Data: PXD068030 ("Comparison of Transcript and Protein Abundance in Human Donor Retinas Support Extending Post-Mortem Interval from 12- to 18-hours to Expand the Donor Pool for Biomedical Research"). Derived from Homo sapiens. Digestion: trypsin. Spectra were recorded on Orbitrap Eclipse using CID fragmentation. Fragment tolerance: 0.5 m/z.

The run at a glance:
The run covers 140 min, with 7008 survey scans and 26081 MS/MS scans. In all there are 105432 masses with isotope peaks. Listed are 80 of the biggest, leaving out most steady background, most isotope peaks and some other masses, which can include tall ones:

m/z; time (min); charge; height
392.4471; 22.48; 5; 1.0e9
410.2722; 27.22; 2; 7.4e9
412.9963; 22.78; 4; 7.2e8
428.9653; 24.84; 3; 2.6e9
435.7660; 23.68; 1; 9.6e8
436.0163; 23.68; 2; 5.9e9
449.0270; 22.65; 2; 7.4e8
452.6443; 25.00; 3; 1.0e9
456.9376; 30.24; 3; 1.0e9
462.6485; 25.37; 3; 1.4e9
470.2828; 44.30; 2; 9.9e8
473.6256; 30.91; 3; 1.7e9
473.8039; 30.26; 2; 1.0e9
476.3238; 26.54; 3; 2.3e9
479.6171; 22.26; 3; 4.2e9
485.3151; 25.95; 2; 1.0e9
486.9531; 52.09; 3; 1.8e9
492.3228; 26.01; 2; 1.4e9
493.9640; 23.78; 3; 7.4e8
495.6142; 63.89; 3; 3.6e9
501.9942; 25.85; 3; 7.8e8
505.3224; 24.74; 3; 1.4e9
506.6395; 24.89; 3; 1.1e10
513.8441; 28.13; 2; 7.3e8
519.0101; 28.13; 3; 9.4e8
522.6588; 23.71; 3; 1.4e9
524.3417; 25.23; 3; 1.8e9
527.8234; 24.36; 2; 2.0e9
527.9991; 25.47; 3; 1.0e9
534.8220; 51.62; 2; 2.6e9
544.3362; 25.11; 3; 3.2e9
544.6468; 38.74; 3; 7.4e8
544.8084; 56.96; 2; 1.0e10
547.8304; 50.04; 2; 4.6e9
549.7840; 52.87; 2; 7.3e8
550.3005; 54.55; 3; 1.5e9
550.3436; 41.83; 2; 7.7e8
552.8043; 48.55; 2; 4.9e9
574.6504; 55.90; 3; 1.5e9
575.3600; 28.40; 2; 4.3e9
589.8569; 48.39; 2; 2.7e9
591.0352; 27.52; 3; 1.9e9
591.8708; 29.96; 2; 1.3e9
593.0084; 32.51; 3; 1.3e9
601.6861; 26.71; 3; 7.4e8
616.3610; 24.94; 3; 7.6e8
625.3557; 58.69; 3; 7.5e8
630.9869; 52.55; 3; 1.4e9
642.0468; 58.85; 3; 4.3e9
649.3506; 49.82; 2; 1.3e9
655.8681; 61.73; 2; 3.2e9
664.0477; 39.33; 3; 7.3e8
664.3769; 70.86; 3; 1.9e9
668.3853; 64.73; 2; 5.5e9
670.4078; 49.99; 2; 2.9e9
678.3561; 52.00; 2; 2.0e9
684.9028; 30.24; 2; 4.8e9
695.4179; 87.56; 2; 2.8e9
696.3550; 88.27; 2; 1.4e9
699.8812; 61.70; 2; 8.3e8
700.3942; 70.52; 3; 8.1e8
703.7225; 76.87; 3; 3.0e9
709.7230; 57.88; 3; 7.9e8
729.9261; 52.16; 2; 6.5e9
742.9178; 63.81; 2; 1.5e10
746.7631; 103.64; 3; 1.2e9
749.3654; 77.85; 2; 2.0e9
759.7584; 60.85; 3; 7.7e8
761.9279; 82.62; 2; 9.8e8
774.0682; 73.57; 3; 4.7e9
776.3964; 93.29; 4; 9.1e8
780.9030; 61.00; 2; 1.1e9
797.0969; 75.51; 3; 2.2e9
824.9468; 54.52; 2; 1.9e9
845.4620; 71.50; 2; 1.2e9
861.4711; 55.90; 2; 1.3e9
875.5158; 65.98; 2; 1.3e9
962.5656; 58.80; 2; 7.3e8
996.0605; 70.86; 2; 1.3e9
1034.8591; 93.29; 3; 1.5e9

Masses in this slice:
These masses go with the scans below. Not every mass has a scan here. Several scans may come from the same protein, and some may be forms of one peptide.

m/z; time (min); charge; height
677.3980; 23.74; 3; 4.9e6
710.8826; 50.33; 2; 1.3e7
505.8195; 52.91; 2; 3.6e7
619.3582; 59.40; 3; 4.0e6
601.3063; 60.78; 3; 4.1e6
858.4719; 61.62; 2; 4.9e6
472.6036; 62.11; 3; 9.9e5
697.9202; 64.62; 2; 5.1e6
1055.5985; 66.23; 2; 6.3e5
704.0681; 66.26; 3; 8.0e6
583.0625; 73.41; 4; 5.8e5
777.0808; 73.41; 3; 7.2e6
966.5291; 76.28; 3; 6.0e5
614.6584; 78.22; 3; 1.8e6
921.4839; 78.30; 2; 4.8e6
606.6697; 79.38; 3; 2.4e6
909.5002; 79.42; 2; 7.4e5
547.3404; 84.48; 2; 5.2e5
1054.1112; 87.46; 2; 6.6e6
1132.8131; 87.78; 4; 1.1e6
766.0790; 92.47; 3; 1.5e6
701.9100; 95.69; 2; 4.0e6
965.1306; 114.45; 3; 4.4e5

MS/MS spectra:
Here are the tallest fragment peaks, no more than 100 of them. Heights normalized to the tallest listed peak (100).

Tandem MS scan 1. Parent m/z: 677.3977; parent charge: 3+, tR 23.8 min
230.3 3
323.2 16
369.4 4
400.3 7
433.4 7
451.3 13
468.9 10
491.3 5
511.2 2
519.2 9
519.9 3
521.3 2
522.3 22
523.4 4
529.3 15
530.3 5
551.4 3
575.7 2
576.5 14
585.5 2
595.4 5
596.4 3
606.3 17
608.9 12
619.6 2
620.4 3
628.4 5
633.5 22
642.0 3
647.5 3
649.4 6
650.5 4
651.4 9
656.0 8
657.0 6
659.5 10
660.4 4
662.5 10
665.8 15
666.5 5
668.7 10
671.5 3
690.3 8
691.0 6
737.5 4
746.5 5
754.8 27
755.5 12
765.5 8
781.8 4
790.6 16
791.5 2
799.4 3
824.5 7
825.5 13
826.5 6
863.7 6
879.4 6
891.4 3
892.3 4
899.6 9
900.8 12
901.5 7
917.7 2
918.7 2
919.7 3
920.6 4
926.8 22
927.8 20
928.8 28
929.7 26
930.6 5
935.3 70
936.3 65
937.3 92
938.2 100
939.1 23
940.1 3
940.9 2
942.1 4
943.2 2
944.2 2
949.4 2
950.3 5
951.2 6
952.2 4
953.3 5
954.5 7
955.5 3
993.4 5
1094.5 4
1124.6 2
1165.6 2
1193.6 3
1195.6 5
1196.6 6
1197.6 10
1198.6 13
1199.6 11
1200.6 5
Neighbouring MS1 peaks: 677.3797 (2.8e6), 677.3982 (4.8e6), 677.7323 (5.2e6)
Matches:
1. (tmtpro)-K(tmtpro)QATNNNEAK(tmtpro)	0.99
From: Retinol dehydrogenase 10 (RDH10, Q8IZV5)
Fragment ions: y1 at 451.3; y2 at 522.3; y3 at 651.4; y4 at 765.5; y5 at 879.4; y6 at 993.4; y7 at 1094.5; y8 at 1165.6; y9++ at 647.5; b1 at 737.5; b3++ at 468.9; b4++ at 519.2; b5++ at 576.5; b6++ at 633.5; b8++ at 754.8; b9++ at 790.6; y2 isotope at 523.4

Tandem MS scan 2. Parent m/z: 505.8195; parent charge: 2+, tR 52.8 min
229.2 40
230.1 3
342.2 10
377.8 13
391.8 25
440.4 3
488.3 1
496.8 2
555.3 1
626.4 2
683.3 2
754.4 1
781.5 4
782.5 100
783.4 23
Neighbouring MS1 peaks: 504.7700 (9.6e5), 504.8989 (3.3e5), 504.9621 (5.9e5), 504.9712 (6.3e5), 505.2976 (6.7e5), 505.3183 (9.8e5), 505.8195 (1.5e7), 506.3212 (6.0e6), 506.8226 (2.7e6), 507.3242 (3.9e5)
Matches:
1. (tmtpro)-HLAGVPL	0.99
From: N-acylneuraminate cytidylyltransferase (CMAS, Q8NFW8) (or a close relative)
Fragment ions: y2 at 229.2; b2 at 555.3; b3 at 626.4; b4 at 683.3; b4++ at 342.2; b5 at 782.5; b5++ at 391.8; b6++ at 440.4; prec-H2O++ at 496.8; b5 isotope at 783.4

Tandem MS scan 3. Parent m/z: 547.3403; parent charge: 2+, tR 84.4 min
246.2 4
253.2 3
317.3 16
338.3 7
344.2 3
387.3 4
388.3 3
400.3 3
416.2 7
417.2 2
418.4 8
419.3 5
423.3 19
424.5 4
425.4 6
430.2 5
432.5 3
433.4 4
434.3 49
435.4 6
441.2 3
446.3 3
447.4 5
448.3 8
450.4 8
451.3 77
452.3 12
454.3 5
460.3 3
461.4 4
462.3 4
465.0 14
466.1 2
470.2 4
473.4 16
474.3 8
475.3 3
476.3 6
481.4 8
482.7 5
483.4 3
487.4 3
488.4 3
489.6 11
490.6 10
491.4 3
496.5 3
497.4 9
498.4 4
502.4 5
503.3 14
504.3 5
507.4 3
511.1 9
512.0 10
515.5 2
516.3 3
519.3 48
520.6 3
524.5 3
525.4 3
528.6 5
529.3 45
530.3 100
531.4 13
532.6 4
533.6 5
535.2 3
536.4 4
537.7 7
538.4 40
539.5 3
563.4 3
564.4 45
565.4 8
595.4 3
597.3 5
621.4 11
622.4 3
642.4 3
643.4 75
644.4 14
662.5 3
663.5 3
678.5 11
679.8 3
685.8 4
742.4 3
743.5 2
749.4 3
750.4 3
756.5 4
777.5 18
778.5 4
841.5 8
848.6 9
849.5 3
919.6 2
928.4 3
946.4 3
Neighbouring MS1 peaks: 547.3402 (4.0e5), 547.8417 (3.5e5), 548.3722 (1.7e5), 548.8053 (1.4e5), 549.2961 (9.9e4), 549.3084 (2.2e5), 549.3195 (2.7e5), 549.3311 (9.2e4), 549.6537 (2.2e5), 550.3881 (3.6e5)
Matches:
1. (tmtpro)-M(ox)LIGLAR	0.90
From: Ran-binding protein 17 (RANBP17, Q9H2T7)
Fragment ions: y2 at 246.2; y4 at 416.2; y5 at 529.3; y6 at 642.4; b3 at 678.5; b5 at 848.6; b6 at 919.6; prec-H2O++ at 538.4; y4 isotope at 417.2; b5 isotope at 849.5

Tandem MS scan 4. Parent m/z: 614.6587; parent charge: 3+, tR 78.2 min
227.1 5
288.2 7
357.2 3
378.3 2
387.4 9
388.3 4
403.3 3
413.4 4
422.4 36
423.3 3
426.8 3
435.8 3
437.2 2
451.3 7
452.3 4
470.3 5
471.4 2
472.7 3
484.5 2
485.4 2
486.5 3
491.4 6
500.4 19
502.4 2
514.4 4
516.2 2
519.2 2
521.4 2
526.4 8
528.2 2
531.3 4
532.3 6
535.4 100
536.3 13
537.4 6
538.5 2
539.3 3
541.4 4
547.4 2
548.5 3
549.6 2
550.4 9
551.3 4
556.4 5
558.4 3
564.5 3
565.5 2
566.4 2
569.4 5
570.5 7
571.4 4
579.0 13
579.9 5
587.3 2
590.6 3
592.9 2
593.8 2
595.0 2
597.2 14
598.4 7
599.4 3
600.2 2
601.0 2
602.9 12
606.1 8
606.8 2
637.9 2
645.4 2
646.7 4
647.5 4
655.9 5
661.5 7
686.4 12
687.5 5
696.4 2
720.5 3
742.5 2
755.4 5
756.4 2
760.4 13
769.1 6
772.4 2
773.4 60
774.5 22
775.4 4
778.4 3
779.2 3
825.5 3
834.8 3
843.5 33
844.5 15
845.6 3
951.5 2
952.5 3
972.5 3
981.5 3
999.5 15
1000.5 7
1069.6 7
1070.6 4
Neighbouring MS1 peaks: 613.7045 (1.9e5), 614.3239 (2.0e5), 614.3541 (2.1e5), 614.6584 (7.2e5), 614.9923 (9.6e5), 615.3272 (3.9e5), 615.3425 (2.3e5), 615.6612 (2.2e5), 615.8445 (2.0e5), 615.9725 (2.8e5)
Matches:
1. (tmtpro)-FSFSPEPTLEDIR	0.99
From: dCTP pyrophosphatase 1 (DCTPP1, Q9H773)
Fragment ions: y2 at 288.2; y3 at 403.3; y4 at 532.3; y5 at 645.4; y7 at 843.5; y7++ at 422.4; y8 at 972.5; y9 at 1069.6; y9++ at 535.4; y10++ at 579.0; b2 at 539.3; b3 at 686.4; b4 at 773.4; b4++ at 387.4; b6 at 999.5; b6++ at 500.4; y9-H2O++ at 526.4; b4-H2O at 755.4; b3 isotope at 687.5; b4-H2O isotope at 756.4; b4 isotope at 774.5; y7 isotope at 844.5; b6 isotope at 1000.5; y9 isotope at 1070.6

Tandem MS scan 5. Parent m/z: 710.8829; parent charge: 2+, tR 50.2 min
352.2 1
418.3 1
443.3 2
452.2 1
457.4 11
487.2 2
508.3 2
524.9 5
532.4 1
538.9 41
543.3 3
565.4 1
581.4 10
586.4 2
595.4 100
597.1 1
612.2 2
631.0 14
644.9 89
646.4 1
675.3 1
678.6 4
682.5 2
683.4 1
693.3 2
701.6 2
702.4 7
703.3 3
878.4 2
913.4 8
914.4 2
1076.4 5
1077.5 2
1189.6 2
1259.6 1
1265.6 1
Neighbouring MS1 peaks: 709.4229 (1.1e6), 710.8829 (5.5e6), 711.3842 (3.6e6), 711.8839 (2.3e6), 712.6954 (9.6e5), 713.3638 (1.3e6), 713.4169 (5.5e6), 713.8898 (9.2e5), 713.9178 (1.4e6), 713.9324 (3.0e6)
Matches:
1. (tmtpro)-THC(cam)PIYLVN	0.99
From: Dihydropyrimidinase-related protein 5 (DPYSL5, Q9BPU6)
Fragment ions: y4 at 508.3; b2 at 543.3; b3 at 703.3; b5 at 913.4; b5++ at 457.4; b6 at 1076.4; b6++ at 538.9; b7 at 1189.6; b7++ at 595.4; b8++ at 644.9; a3 at 675.3; b5 isotope at 914.4; b6 isotope at 1077.5

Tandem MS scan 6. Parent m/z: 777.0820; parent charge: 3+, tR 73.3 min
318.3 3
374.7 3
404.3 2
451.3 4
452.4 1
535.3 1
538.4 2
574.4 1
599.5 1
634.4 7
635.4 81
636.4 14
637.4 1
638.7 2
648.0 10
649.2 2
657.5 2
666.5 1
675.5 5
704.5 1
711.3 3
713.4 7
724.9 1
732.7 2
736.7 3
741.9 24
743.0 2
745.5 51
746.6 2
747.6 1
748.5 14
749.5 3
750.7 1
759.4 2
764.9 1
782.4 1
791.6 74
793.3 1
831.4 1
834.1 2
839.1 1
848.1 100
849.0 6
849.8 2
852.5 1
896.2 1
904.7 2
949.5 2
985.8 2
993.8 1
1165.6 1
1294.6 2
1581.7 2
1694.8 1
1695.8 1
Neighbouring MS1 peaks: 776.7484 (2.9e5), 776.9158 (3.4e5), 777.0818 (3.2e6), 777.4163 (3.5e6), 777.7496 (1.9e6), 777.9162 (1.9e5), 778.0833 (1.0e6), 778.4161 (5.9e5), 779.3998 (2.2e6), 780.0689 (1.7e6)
Matches:
1. (tmtpro)-VMLEGDSEEMGVIPSK(tmtpro)	0.99
From: Disks large homolog 2 (DLG2, Q15700)
Fragment ions: y1 at 451.3; y2 at 538.4; y3 at 635.4; y3++ at 318.3; y4 at 748.5; y4++ at 374.7; b2 at 535.3; b8 at 1165.6; b9 at 1294.6; b9++ at 648.0; b10++ at 713.4; b11++ at 741.9; b12 at 1581.7; b12++ at 791.6; b13 at 1694.8; b13++ at 848.1; y1 isotope at 452.4; y3 isotope at 636.4; y4 isotope at 749.5; b13 isotope at 1695.8

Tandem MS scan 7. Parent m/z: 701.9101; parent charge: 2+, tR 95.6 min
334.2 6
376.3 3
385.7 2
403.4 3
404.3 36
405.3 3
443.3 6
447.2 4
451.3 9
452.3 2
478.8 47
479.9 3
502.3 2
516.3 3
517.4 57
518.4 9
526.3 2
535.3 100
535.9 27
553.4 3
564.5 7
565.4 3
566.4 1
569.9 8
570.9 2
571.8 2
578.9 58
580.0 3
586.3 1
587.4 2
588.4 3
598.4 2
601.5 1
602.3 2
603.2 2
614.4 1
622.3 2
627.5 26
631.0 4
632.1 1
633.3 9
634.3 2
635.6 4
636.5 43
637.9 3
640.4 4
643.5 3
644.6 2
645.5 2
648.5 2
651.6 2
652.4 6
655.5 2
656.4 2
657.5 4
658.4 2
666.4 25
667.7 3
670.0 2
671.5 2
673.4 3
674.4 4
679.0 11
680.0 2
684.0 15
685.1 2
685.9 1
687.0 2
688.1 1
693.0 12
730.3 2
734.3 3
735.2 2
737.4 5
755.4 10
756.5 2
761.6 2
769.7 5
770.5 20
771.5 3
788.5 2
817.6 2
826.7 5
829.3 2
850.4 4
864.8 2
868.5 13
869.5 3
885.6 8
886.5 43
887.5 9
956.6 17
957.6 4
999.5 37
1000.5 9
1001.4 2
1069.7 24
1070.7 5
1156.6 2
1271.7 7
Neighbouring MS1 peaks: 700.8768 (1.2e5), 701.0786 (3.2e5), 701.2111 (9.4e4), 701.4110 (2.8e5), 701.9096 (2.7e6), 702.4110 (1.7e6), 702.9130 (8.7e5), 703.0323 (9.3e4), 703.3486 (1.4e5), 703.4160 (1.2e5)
Matches:
1. (tmtpro)-VLPGVDALSN(deam)I	0.99
From: Phosphoglycerate kinase 1 (PGK1, P00558)
Fragment ions: y3 at 334.2; y4 at 447.2; y6 at 633.3; y9 at 886.5; y10 at 999.5; b1 at 404.3; b2 at 517.4; b5 at 770.5; b6 at 885.6; b7 at 956.6; b8 at 1069.7; b9 at 1156.6; b10 at 1271.7; y9-H2O at 868.5; a1 at 376.3; a4 at 643.5; prec-H2O++ at 693.0; b1 isotope at 405.3; y6 isotope at 634.3; y9 isotope at 887.5; b7 isotope at 957.6; y10 isotope at 1000.5; b8 isotope at 1070.7

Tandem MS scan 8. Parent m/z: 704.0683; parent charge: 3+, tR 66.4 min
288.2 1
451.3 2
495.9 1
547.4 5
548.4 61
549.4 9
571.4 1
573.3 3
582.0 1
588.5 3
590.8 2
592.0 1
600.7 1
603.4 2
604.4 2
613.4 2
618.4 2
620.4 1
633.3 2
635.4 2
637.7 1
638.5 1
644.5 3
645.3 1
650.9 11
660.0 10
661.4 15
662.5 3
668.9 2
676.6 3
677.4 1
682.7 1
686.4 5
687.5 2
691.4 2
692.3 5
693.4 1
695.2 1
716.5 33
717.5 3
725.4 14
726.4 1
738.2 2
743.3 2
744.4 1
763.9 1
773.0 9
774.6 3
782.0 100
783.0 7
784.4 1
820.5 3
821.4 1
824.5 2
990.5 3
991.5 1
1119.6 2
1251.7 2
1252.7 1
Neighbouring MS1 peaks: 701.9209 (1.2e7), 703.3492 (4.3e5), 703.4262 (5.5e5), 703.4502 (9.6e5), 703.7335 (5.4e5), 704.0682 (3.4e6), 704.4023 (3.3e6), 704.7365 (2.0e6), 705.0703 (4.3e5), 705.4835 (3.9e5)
Matches:
1. (tmtpro)-DAEAEGLSGTTLLPK(tmtpro)	0.99
From: Prenylated Rab acceptor protein 1 (RABAC1, Q9UI14)
Fragment ions: y1 at 451.3; y2 at 548.4; y3 at 661.4; y4 at 774.6; b5 at 820.5; b7 at 990.5; b11++ at 668.9; b12++ at 725.4; b13++ at 782.0; b11-H2O++ at 660.0; b12-H2O++ at 716.5; b13-H2O++ at 773.0; y2 isotope at 549.4; y3 isotope at 662.5; b5 isotope at 821.4; b7 isotope at 991.5

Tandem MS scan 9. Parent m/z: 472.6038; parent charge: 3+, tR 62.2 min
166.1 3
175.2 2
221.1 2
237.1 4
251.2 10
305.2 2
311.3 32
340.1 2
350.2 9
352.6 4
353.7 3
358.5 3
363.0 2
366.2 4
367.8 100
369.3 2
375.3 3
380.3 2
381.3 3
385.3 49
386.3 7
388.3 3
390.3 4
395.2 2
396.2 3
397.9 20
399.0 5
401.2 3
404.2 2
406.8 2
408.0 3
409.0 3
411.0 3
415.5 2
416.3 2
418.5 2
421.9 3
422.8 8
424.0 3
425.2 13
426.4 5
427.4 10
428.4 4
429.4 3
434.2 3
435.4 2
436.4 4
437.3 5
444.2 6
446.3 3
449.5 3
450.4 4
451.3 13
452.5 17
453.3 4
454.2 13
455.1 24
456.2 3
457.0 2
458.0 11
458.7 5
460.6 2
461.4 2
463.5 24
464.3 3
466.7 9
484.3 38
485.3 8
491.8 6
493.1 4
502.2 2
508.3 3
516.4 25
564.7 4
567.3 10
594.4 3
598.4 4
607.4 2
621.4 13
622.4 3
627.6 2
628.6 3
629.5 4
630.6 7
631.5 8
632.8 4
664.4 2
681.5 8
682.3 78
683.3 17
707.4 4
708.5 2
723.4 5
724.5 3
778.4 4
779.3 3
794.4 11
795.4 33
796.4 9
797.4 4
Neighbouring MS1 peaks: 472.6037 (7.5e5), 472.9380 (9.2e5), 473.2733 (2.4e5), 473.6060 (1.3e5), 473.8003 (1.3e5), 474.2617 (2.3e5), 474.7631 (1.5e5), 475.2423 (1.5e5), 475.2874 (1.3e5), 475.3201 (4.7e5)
Matches:
1. (tmtpro)-FTQNLSVFR	0.45
2. (tmtpro)-SSDNSGLK(tmtpro)	0.05
3. none of these	0.50
Another sequence also explains some of the peaks.
From: Ran-binding protein 17 (RANBP17, Q9H2T7), if the peptide is right
Fragment ions for the first candidate: y1 at 175.2; y4 at 508.3; y5++ at 311.3; b3 at 681.5; b4 at 795.4; b5++ at 455.1; y5 or b8++ at 621.4; prec-H2O+++ at 466.7; b4 isotope at 796.4

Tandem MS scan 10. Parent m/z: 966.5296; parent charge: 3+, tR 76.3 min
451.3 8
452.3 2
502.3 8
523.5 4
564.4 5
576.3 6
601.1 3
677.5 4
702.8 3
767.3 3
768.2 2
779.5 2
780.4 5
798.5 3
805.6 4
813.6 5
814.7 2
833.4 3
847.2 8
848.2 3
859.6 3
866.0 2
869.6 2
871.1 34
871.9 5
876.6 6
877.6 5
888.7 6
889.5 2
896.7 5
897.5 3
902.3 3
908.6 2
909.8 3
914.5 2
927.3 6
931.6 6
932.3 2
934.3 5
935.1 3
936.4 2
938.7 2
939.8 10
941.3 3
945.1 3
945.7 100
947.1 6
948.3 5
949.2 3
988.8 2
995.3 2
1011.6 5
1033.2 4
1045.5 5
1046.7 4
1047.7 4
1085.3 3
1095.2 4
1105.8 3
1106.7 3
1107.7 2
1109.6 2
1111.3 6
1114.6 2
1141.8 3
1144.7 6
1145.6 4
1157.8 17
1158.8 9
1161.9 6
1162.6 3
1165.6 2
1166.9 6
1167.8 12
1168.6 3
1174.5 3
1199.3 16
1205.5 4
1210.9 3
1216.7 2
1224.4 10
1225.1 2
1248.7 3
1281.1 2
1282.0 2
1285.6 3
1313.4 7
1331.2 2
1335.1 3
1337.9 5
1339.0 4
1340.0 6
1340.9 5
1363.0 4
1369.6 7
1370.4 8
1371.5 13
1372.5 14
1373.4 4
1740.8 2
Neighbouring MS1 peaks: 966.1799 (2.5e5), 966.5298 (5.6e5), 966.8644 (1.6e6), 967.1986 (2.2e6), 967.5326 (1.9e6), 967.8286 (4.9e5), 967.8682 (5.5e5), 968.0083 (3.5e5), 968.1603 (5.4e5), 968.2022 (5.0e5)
Matches:
1. (tmtpro)-RN(deam)GSLPDC(cam)PPPEDPAIAQLLK(tmtpro)	0.85
2. (tmtpro)-R(cit)NGSLPDC(cam)PPPEDPAIAQLLK(tmtpro)	0.10
Same sequence; the site is what is uncertain.
From: Phosphoinositide 3-kinase regulatory subunit 4 (PIK3R4, Q99570)
Fragment ions for the first candidate: y1 at 451.3; y2 at 564.4; y3 at 677.5; y4 at 805.6; y5 at 876.6; y8 at 1157.8; y12++ at 798.5; y16++ at 1033.2; b2 at 576.3; b5 at 833.4; b7 at 1045.5; b8 at 1205.5; b13 at 1740.8; b13++ at 871.1; b19++ at 1167.8; b20++ at 1224.4; b15-H2O++ at 945.7; y1 isotope at 452.3; y8 isotope at 1158.8

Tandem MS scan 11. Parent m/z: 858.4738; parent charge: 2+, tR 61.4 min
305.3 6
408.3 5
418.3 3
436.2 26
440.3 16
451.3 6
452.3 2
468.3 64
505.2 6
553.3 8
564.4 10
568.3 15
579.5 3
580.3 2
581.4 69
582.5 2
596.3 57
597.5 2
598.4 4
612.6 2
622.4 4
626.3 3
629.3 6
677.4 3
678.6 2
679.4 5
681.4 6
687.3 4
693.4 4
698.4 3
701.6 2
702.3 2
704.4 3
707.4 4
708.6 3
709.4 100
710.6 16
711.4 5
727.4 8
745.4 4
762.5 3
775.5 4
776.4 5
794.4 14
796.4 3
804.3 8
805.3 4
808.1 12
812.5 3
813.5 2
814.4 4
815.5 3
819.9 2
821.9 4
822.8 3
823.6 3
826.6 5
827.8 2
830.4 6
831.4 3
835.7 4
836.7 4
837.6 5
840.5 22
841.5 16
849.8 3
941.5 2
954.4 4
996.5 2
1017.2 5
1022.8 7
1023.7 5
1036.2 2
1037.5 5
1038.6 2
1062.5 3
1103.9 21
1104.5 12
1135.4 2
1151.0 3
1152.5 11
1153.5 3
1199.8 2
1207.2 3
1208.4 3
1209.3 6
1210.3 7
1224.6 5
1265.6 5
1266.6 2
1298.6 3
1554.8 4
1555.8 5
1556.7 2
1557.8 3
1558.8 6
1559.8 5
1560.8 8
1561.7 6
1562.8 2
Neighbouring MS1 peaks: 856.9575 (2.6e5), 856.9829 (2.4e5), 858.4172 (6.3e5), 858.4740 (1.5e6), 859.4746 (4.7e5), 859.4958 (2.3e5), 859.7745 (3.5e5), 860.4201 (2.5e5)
Matches:
1. (tmtpro)-LENNFDDIK(tmtpro)	0.90
From: Dihydropyrimidine dehydrogenase [NADP(+)] (DPYD, Q12882)
Fragment ions: y1 at 451.3; y2 at 564.4; y3 at 679.4; y4 at 794.4; y5 at 941.5; y8 at 1298.6; b1 at 418.3; b4 at 775.5; b7 at 1152.5; b8 at 1265.6; y4-H2O at 776.4; b7-NH3 at 1135.4; y1 isotope at 452.3; b7 isotope at 1153.5; b8 isotope at 1266.6

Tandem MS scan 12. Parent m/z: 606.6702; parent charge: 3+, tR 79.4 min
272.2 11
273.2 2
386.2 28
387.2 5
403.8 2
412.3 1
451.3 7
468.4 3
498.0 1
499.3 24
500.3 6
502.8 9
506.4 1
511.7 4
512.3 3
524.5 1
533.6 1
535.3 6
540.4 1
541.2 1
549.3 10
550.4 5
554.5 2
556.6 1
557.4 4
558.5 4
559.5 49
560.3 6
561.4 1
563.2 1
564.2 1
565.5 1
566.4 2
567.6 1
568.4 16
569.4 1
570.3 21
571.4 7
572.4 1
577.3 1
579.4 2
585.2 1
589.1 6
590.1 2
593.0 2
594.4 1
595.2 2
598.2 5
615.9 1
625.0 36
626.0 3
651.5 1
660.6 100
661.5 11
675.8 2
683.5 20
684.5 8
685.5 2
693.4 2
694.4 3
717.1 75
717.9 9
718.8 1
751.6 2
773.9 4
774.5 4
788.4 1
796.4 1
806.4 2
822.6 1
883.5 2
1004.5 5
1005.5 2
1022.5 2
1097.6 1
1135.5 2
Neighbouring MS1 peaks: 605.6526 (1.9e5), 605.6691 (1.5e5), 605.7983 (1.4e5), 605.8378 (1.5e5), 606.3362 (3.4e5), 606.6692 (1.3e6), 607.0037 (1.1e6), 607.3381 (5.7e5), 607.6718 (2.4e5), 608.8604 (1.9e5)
Matches:
1. (tmtpro)-DSADIESILALNPR	0.99
From: Dihydropyrimidine dehydrogenase [NADP(+)] (DPYD, Q12882)
Fragment ions: y2 at 272.2; y3 at 386.2; y4 at 499.3; y5 at 570.3; y6 at 683.5; b7++ at 511.7; b8++ at 568.4; b9++ at 625.0; b10++ at 660.6; b11++ at 717.1; b12++ at 773.9; y10-H2O++ at 554.5; b7-H2O at 1004.5; b7-H2O++ at 502.8; b8-H2O++ at 559.5; y3 isotope at 387.2; y4 isotope at 500.3; y5 isotope at 571.4; y6 isotope at 684.5; b7-H2O isotope at 1005.5

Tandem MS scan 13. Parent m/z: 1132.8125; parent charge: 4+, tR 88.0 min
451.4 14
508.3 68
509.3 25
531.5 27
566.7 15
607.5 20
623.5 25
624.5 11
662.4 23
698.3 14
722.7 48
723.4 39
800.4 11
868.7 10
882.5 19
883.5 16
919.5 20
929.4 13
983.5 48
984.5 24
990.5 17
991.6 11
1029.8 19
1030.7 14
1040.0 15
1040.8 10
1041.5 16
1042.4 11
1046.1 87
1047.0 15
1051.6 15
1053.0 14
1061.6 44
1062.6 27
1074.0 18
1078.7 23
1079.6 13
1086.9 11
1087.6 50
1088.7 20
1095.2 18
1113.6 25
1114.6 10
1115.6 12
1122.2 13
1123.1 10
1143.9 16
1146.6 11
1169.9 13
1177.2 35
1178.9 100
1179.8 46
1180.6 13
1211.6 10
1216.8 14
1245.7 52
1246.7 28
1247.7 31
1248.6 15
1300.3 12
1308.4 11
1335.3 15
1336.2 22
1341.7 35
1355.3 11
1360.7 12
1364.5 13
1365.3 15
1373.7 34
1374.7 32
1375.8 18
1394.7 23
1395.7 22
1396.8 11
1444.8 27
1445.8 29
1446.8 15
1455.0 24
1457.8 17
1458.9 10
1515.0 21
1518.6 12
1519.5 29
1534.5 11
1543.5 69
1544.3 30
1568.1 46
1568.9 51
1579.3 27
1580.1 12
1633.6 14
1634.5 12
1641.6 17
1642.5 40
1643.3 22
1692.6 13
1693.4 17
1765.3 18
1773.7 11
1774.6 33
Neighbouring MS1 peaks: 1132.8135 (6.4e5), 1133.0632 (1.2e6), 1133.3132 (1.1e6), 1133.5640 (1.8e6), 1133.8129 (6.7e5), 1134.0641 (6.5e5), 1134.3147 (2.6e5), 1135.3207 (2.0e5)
Matches:
1. (tmtpro)-DLEAADAAALQAGNGEEEILPHC(cam)NLQVFTYTC(cam)DVGK(tmtpro)	0.99
From: Retinol dehydrogenase 10 (RDH10, Q8IZV5)
Fragment ions: y1 at 451.4; y2 at 508.3; y3 at 607.5; y5 at 882.5; y6 at 983.5; y7 at 1146.6; y8 at 1247.7; y9 at 1394.7; y16++ at 1122.2; y17++ at 1178.9; y26++ at 1642.5; b3 at 662.4; b6 at 919.5; b7 at 990.5; b8 at 1061.6; b10 at 1245.7; b11 at 1373.7; b12 at 1444.8; b20++ at 1143.9; b26++ at 1518.6; b27++ at 1568.1; b28++ at 1641.6; b30++ at 1773.7; y2 isotope at 509.3; y6 isotope at 984.5; b7 isotope at 991.6; b8 isotope at 1062.6; b10 isotope at 1246.7; y8 isotope at 1248.6; b11 isotope at 1374.7; y9 isotope at 1395.7

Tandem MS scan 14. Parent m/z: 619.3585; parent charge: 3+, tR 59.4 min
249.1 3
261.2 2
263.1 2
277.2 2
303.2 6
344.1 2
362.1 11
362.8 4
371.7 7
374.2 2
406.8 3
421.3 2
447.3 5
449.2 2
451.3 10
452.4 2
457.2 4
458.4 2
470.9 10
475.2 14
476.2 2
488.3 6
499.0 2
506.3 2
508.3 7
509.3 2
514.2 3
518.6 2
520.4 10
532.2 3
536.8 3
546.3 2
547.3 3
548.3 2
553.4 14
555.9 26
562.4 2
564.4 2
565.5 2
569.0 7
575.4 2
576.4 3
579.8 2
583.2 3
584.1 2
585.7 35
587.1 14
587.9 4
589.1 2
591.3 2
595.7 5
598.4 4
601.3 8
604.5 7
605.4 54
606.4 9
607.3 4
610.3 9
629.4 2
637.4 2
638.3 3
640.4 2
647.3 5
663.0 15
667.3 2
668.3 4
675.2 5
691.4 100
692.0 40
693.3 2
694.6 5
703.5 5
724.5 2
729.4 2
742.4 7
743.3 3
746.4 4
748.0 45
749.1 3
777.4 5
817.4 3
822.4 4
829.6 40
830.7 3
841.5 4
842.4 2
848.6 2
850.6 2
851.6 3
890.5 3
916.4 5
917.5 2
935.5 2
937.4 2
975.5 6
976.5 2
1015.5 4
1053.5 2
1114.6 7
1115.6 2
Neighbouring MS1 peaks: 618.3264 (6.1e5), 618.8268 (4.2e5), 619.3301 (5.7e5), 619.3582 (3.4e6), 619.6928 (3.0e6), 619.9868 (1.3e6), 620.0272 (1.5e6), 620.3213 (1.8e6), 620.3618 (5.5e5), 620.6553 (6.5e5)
Matches:
1. TPYLGDVAVVVHPGK(tmtpro)	0.99
From: Dihydropyrimidinase-related protein 5 (DPYSL5, Q9BPU6)
Fragment ions: y1 at 451.3; y2 at 508.3; y3 at 605.4; y4 at 742.4; y5 at 841.5; y6++ at 470.9; y7++ at 520.4; y8++ at 555.9; y10++ at 663.0; y11++ at 691.4; y12++ at 748.0; y13++ at 829.6; y13+++ at 553.4; y14+++ at 585.7; b3 at 362.1; b4 at 475.2; b5 at 532.2; b6 at 647.3; b7 at 746.4; b8 at 817.4; b9 at 916.4; b10 at 1015.5; b11 at 1114.6; b3-H2O at 344.1; b4-H2O at 457.2; b5-H2O at 514.2; y1 isotope at 452.4; b4 isotope at 476.2; y2 isotope at 509.3; y3 isotope at 606.4; y4 isotope at 743.3; y5 isotope at 842.4; b9 isotope at 917.5; b11 isotope at 1115.6

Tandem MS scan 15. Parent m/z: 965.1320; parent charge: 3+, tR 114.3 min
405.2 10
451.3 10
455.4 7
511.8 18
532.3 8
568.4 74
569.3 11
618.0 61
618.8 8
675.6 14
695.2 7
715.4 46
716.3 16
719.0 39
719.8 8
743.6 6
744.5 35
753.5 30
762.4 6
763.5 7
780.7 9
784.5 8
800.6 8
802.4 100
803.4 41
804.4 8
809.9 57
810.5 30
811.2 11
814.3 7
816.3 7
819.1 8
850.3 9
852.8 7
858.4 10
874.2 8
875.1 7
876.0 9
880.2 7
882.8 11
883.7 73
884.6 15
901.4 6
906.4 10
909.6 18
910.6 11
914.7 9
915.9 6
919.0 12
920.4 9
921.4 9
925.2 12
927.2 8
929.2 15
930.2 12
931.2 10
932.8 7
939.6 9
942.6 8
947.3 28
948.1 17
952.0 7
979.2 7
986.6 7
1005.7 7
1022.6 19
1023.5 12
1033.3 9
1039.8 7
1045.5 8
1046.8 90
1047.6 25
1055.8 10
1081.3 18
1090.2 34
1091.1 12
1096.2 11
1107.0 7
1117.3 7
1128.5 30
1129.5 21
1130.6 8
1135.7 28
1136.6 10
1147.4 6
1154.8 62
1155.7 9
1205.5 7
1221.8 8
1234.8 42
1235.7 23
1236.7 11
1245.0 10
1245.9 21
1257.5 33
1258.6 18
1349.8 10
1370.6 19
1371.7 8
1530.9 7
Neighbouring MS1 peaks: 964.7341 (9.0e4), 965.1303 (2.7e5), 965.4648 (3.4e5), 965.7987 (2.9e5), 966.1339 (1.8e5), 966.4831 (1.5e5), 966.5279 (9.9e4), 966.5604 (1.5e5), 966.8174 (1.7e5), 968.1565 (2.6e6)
Matches:
1. (tmtpro)-FQEAELLVDSSLEYYSFYDDR	0.99
From: General transcription factor 3C polypeptide 3 (GTF3C3, Q9Y5Q9)
Fragment ions: y3 at 405.2; y4 at 568.4; y5 at 715.4; y6 at 802.4; y8 at 1128.5; y9 at 1257.5; y10 at 1370.6; y20++ at 1221.8; b5 at 909.6; b6 at 1022.6; b7 at 1135.7; b8 at 1234.8; b8++ at 618.0; b9 at 1349.8; b10++ at 719.0; b12++ at 819.1; b13++ at 883.7; b15++ at 1046.8; b16++ at 1090.2; b18++ at 1245.0; b4-NH3 at 763.5; b11-H2O++ at 753.5; b12-H2O++ at 809.9; b16-H2O++ at 1081.3; b17-H2O++ at 1154.8; y4 isotope at 569.3; y5 isotope at 716.3; y6 isotope at 803.4; b5 isotope at 910.6; b6 isotope at 1023.5; y8 isotope at 1129.5; b7 isotope at 1136.6; b8 isotope at 1235.7; y9 isotope at 1258.6; y10 isotope at 1371.7

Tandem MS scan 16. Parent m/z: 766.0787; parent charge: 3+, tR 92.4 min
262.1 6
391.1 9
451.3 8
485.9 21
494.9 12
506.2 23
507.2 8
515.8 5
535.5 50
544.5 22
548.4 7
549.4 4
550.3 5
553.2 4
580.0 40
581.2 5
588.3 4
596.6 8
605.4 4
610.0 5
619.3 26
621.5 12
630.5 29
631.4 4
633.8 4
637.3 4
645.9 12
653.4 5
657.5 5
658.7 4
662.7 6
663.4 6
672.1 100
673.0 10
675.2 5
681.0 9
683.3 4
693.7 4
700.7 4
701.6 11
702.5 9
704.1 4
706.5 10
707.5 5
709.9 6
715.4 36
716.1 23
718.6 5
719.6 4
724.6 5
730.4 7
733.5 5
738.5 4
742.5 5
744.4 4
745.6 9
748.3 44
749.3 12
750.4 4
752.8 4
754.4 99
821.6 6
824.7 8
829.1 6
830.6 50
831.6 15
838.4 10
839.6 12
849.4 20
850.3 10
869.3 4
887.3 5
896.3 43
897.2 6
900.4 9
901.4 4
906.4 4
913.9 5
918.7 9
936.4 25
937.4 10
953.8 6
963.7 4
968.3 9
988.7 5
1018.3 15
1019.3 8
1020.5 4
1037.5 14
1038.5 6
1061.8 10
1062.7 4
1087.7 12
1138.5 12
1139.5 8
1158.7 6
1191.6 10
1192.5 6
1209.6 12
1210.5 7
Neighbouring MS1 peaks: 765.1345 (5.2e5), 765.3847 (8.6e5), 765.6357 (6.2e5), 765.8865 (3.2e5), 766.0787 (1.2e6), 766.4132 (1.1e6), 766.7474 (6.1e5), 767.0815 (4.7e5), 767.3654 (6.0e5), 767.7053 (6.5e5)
Matches:
1. (tmtpro)-LVALADTVATTSTELDESR	0.99
From: DmX-like protein 2 (DMXL2, Q8TDJ6)
Fragment ions: y2 at 262.1; y3 at 391.1; y4 at 506.2; y5 at 619.3; y6 at 748.3; y7 at 849.4; y8 at 936.4; y9 at 1037.5; y10 at 1138.5; y11 at 1209.6; y11++ at 605.4; b3 at 588.3; b4 at 701.6; b7 at 988.7; b7++ at 494.9; b8 at 1087.7; b8++ at 544.5; b9 at 1158.7; b9++ at 580.0; b10++ at 630.5; b11++ at 681.0; b14++ at 839.6; b15++ at 896.3; b17++ at 1018.3; b18++ at 1061.8; y11-H2O at 1191.6; y12-H2O++ at 645.9; b10-H2O++ at 621.5; b11-H2O++ at 672.1; b12-H2O++ at 715.4; b14-H2O++ at 830.6; y4 isotope at 507.2; y6 isotope at 749.3; y7 isotope at 850.3; y8 isotope at 937.4; y9 isotope at 1038.5; y10 isotope at 1139.5; y11 isotope at 1210.5

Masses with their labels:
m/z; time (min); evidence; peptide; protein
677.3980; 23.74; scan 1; (tmtpro)-K(tmtpro)QATNNNEAK(tmtpro); RDH10
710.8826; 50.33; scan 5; (tmtpro)-THC(cam)PIYLVN; DPYSL5
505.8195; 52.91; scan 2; (tmtpro)-HLAGVPL; CMAS (or a close relative)
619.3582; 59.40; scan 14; TPYLGDVAVVVHPGK(tmtpro); DPYSL5
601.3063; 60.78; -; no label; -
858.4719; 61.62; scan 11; (tmtpro)-LENNFDDIK(tmtpro); DPYD
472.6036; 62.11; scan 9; (tmtpro)-FTQNLSVFR (only a guess); RANBP17, if the peptide is right
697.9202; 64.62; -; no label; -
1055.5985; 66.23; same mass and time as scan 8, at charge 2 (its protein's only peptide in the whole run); (tmtpro)-DAEAEGLSGTTLLPK(tmtpro); RABAC1 (rests on one peptide)
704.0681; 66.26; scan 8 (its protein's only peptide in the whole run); (tmtpro)-DAEAEGLSGTTLLPK(tmtpro); RABAC1 (rests on one peptide)
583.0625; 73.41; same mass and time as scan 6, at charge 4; (tmtpro)-VMLEGDSEEMGVIPSK(tmtpro); DLG2
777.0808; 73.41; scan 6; (tmtpro)-VMLEGDSEEMGVIPSK(tmtpro); DLG2
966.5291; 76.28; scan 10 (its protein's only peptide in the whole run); (tmtpro)-RN(deam)GSLPDC(cam)PPPEDPAIAQLLK(tmtpro) (site uncertain); PIK3R4 (rests on one peptide)
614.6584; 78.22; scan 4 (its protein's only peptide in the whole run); (tmtpro)-FSFSPEPTLEDIR; DCTPP1 (rests on one peptide)
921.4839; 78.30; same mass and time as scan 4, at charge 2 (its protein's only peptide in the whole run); (tmtpro)-FSFSPEPTLEDIR; DCTPP1 (rests on one peptide)
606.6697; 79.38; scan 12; (tmtpro)-DSADIESILALNPR; DPYD
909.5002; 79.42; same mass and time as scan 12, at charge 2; (tmtpro)-DSADIESILALNPR; DPYD
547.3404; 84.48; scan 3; (tmtpro)-M(ox)LIGLAR; RANBP17
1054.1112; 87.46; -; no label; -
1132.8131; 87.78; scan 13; (tmtpro)-DLEAADAAALQAGNGEEEILPHC(cam)NLQVFTYTC(cam)DVGK(tmtpro); RDH10
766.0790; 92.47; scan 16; (tmtpro)-LVALADTVATTSTELDESR; DMXL2
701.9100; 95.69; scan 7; (tmtpro)-VLPGVDALSN(deam)I; PGK1
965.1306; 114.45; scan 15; (tmtpro)-FQEAELLVDSSLEYYSFYDDR; GTF3C3

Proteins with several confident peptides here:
- Scans 1 and 13: 2 peptides of Retinol dehydrogenase 10 (RDH10, Q8IZV5). These scans cover residues 86-121 and 329-338 of its 341 residues.
- Scans 5 and 14: 2 peptides of Dihydropyrimidinase-related protein 5 (DPYSL5, Q9BPU6). These scans cover residues 239-247 and 490-504 of its 564 residues.
- Scans 11 and 12: 2 peptides of Dihydropyrimidine dehydrogenase [NADP(+)] (DPYD, Q12882). These scans cover residues 8-21 and 55-63 of its 1025 residues.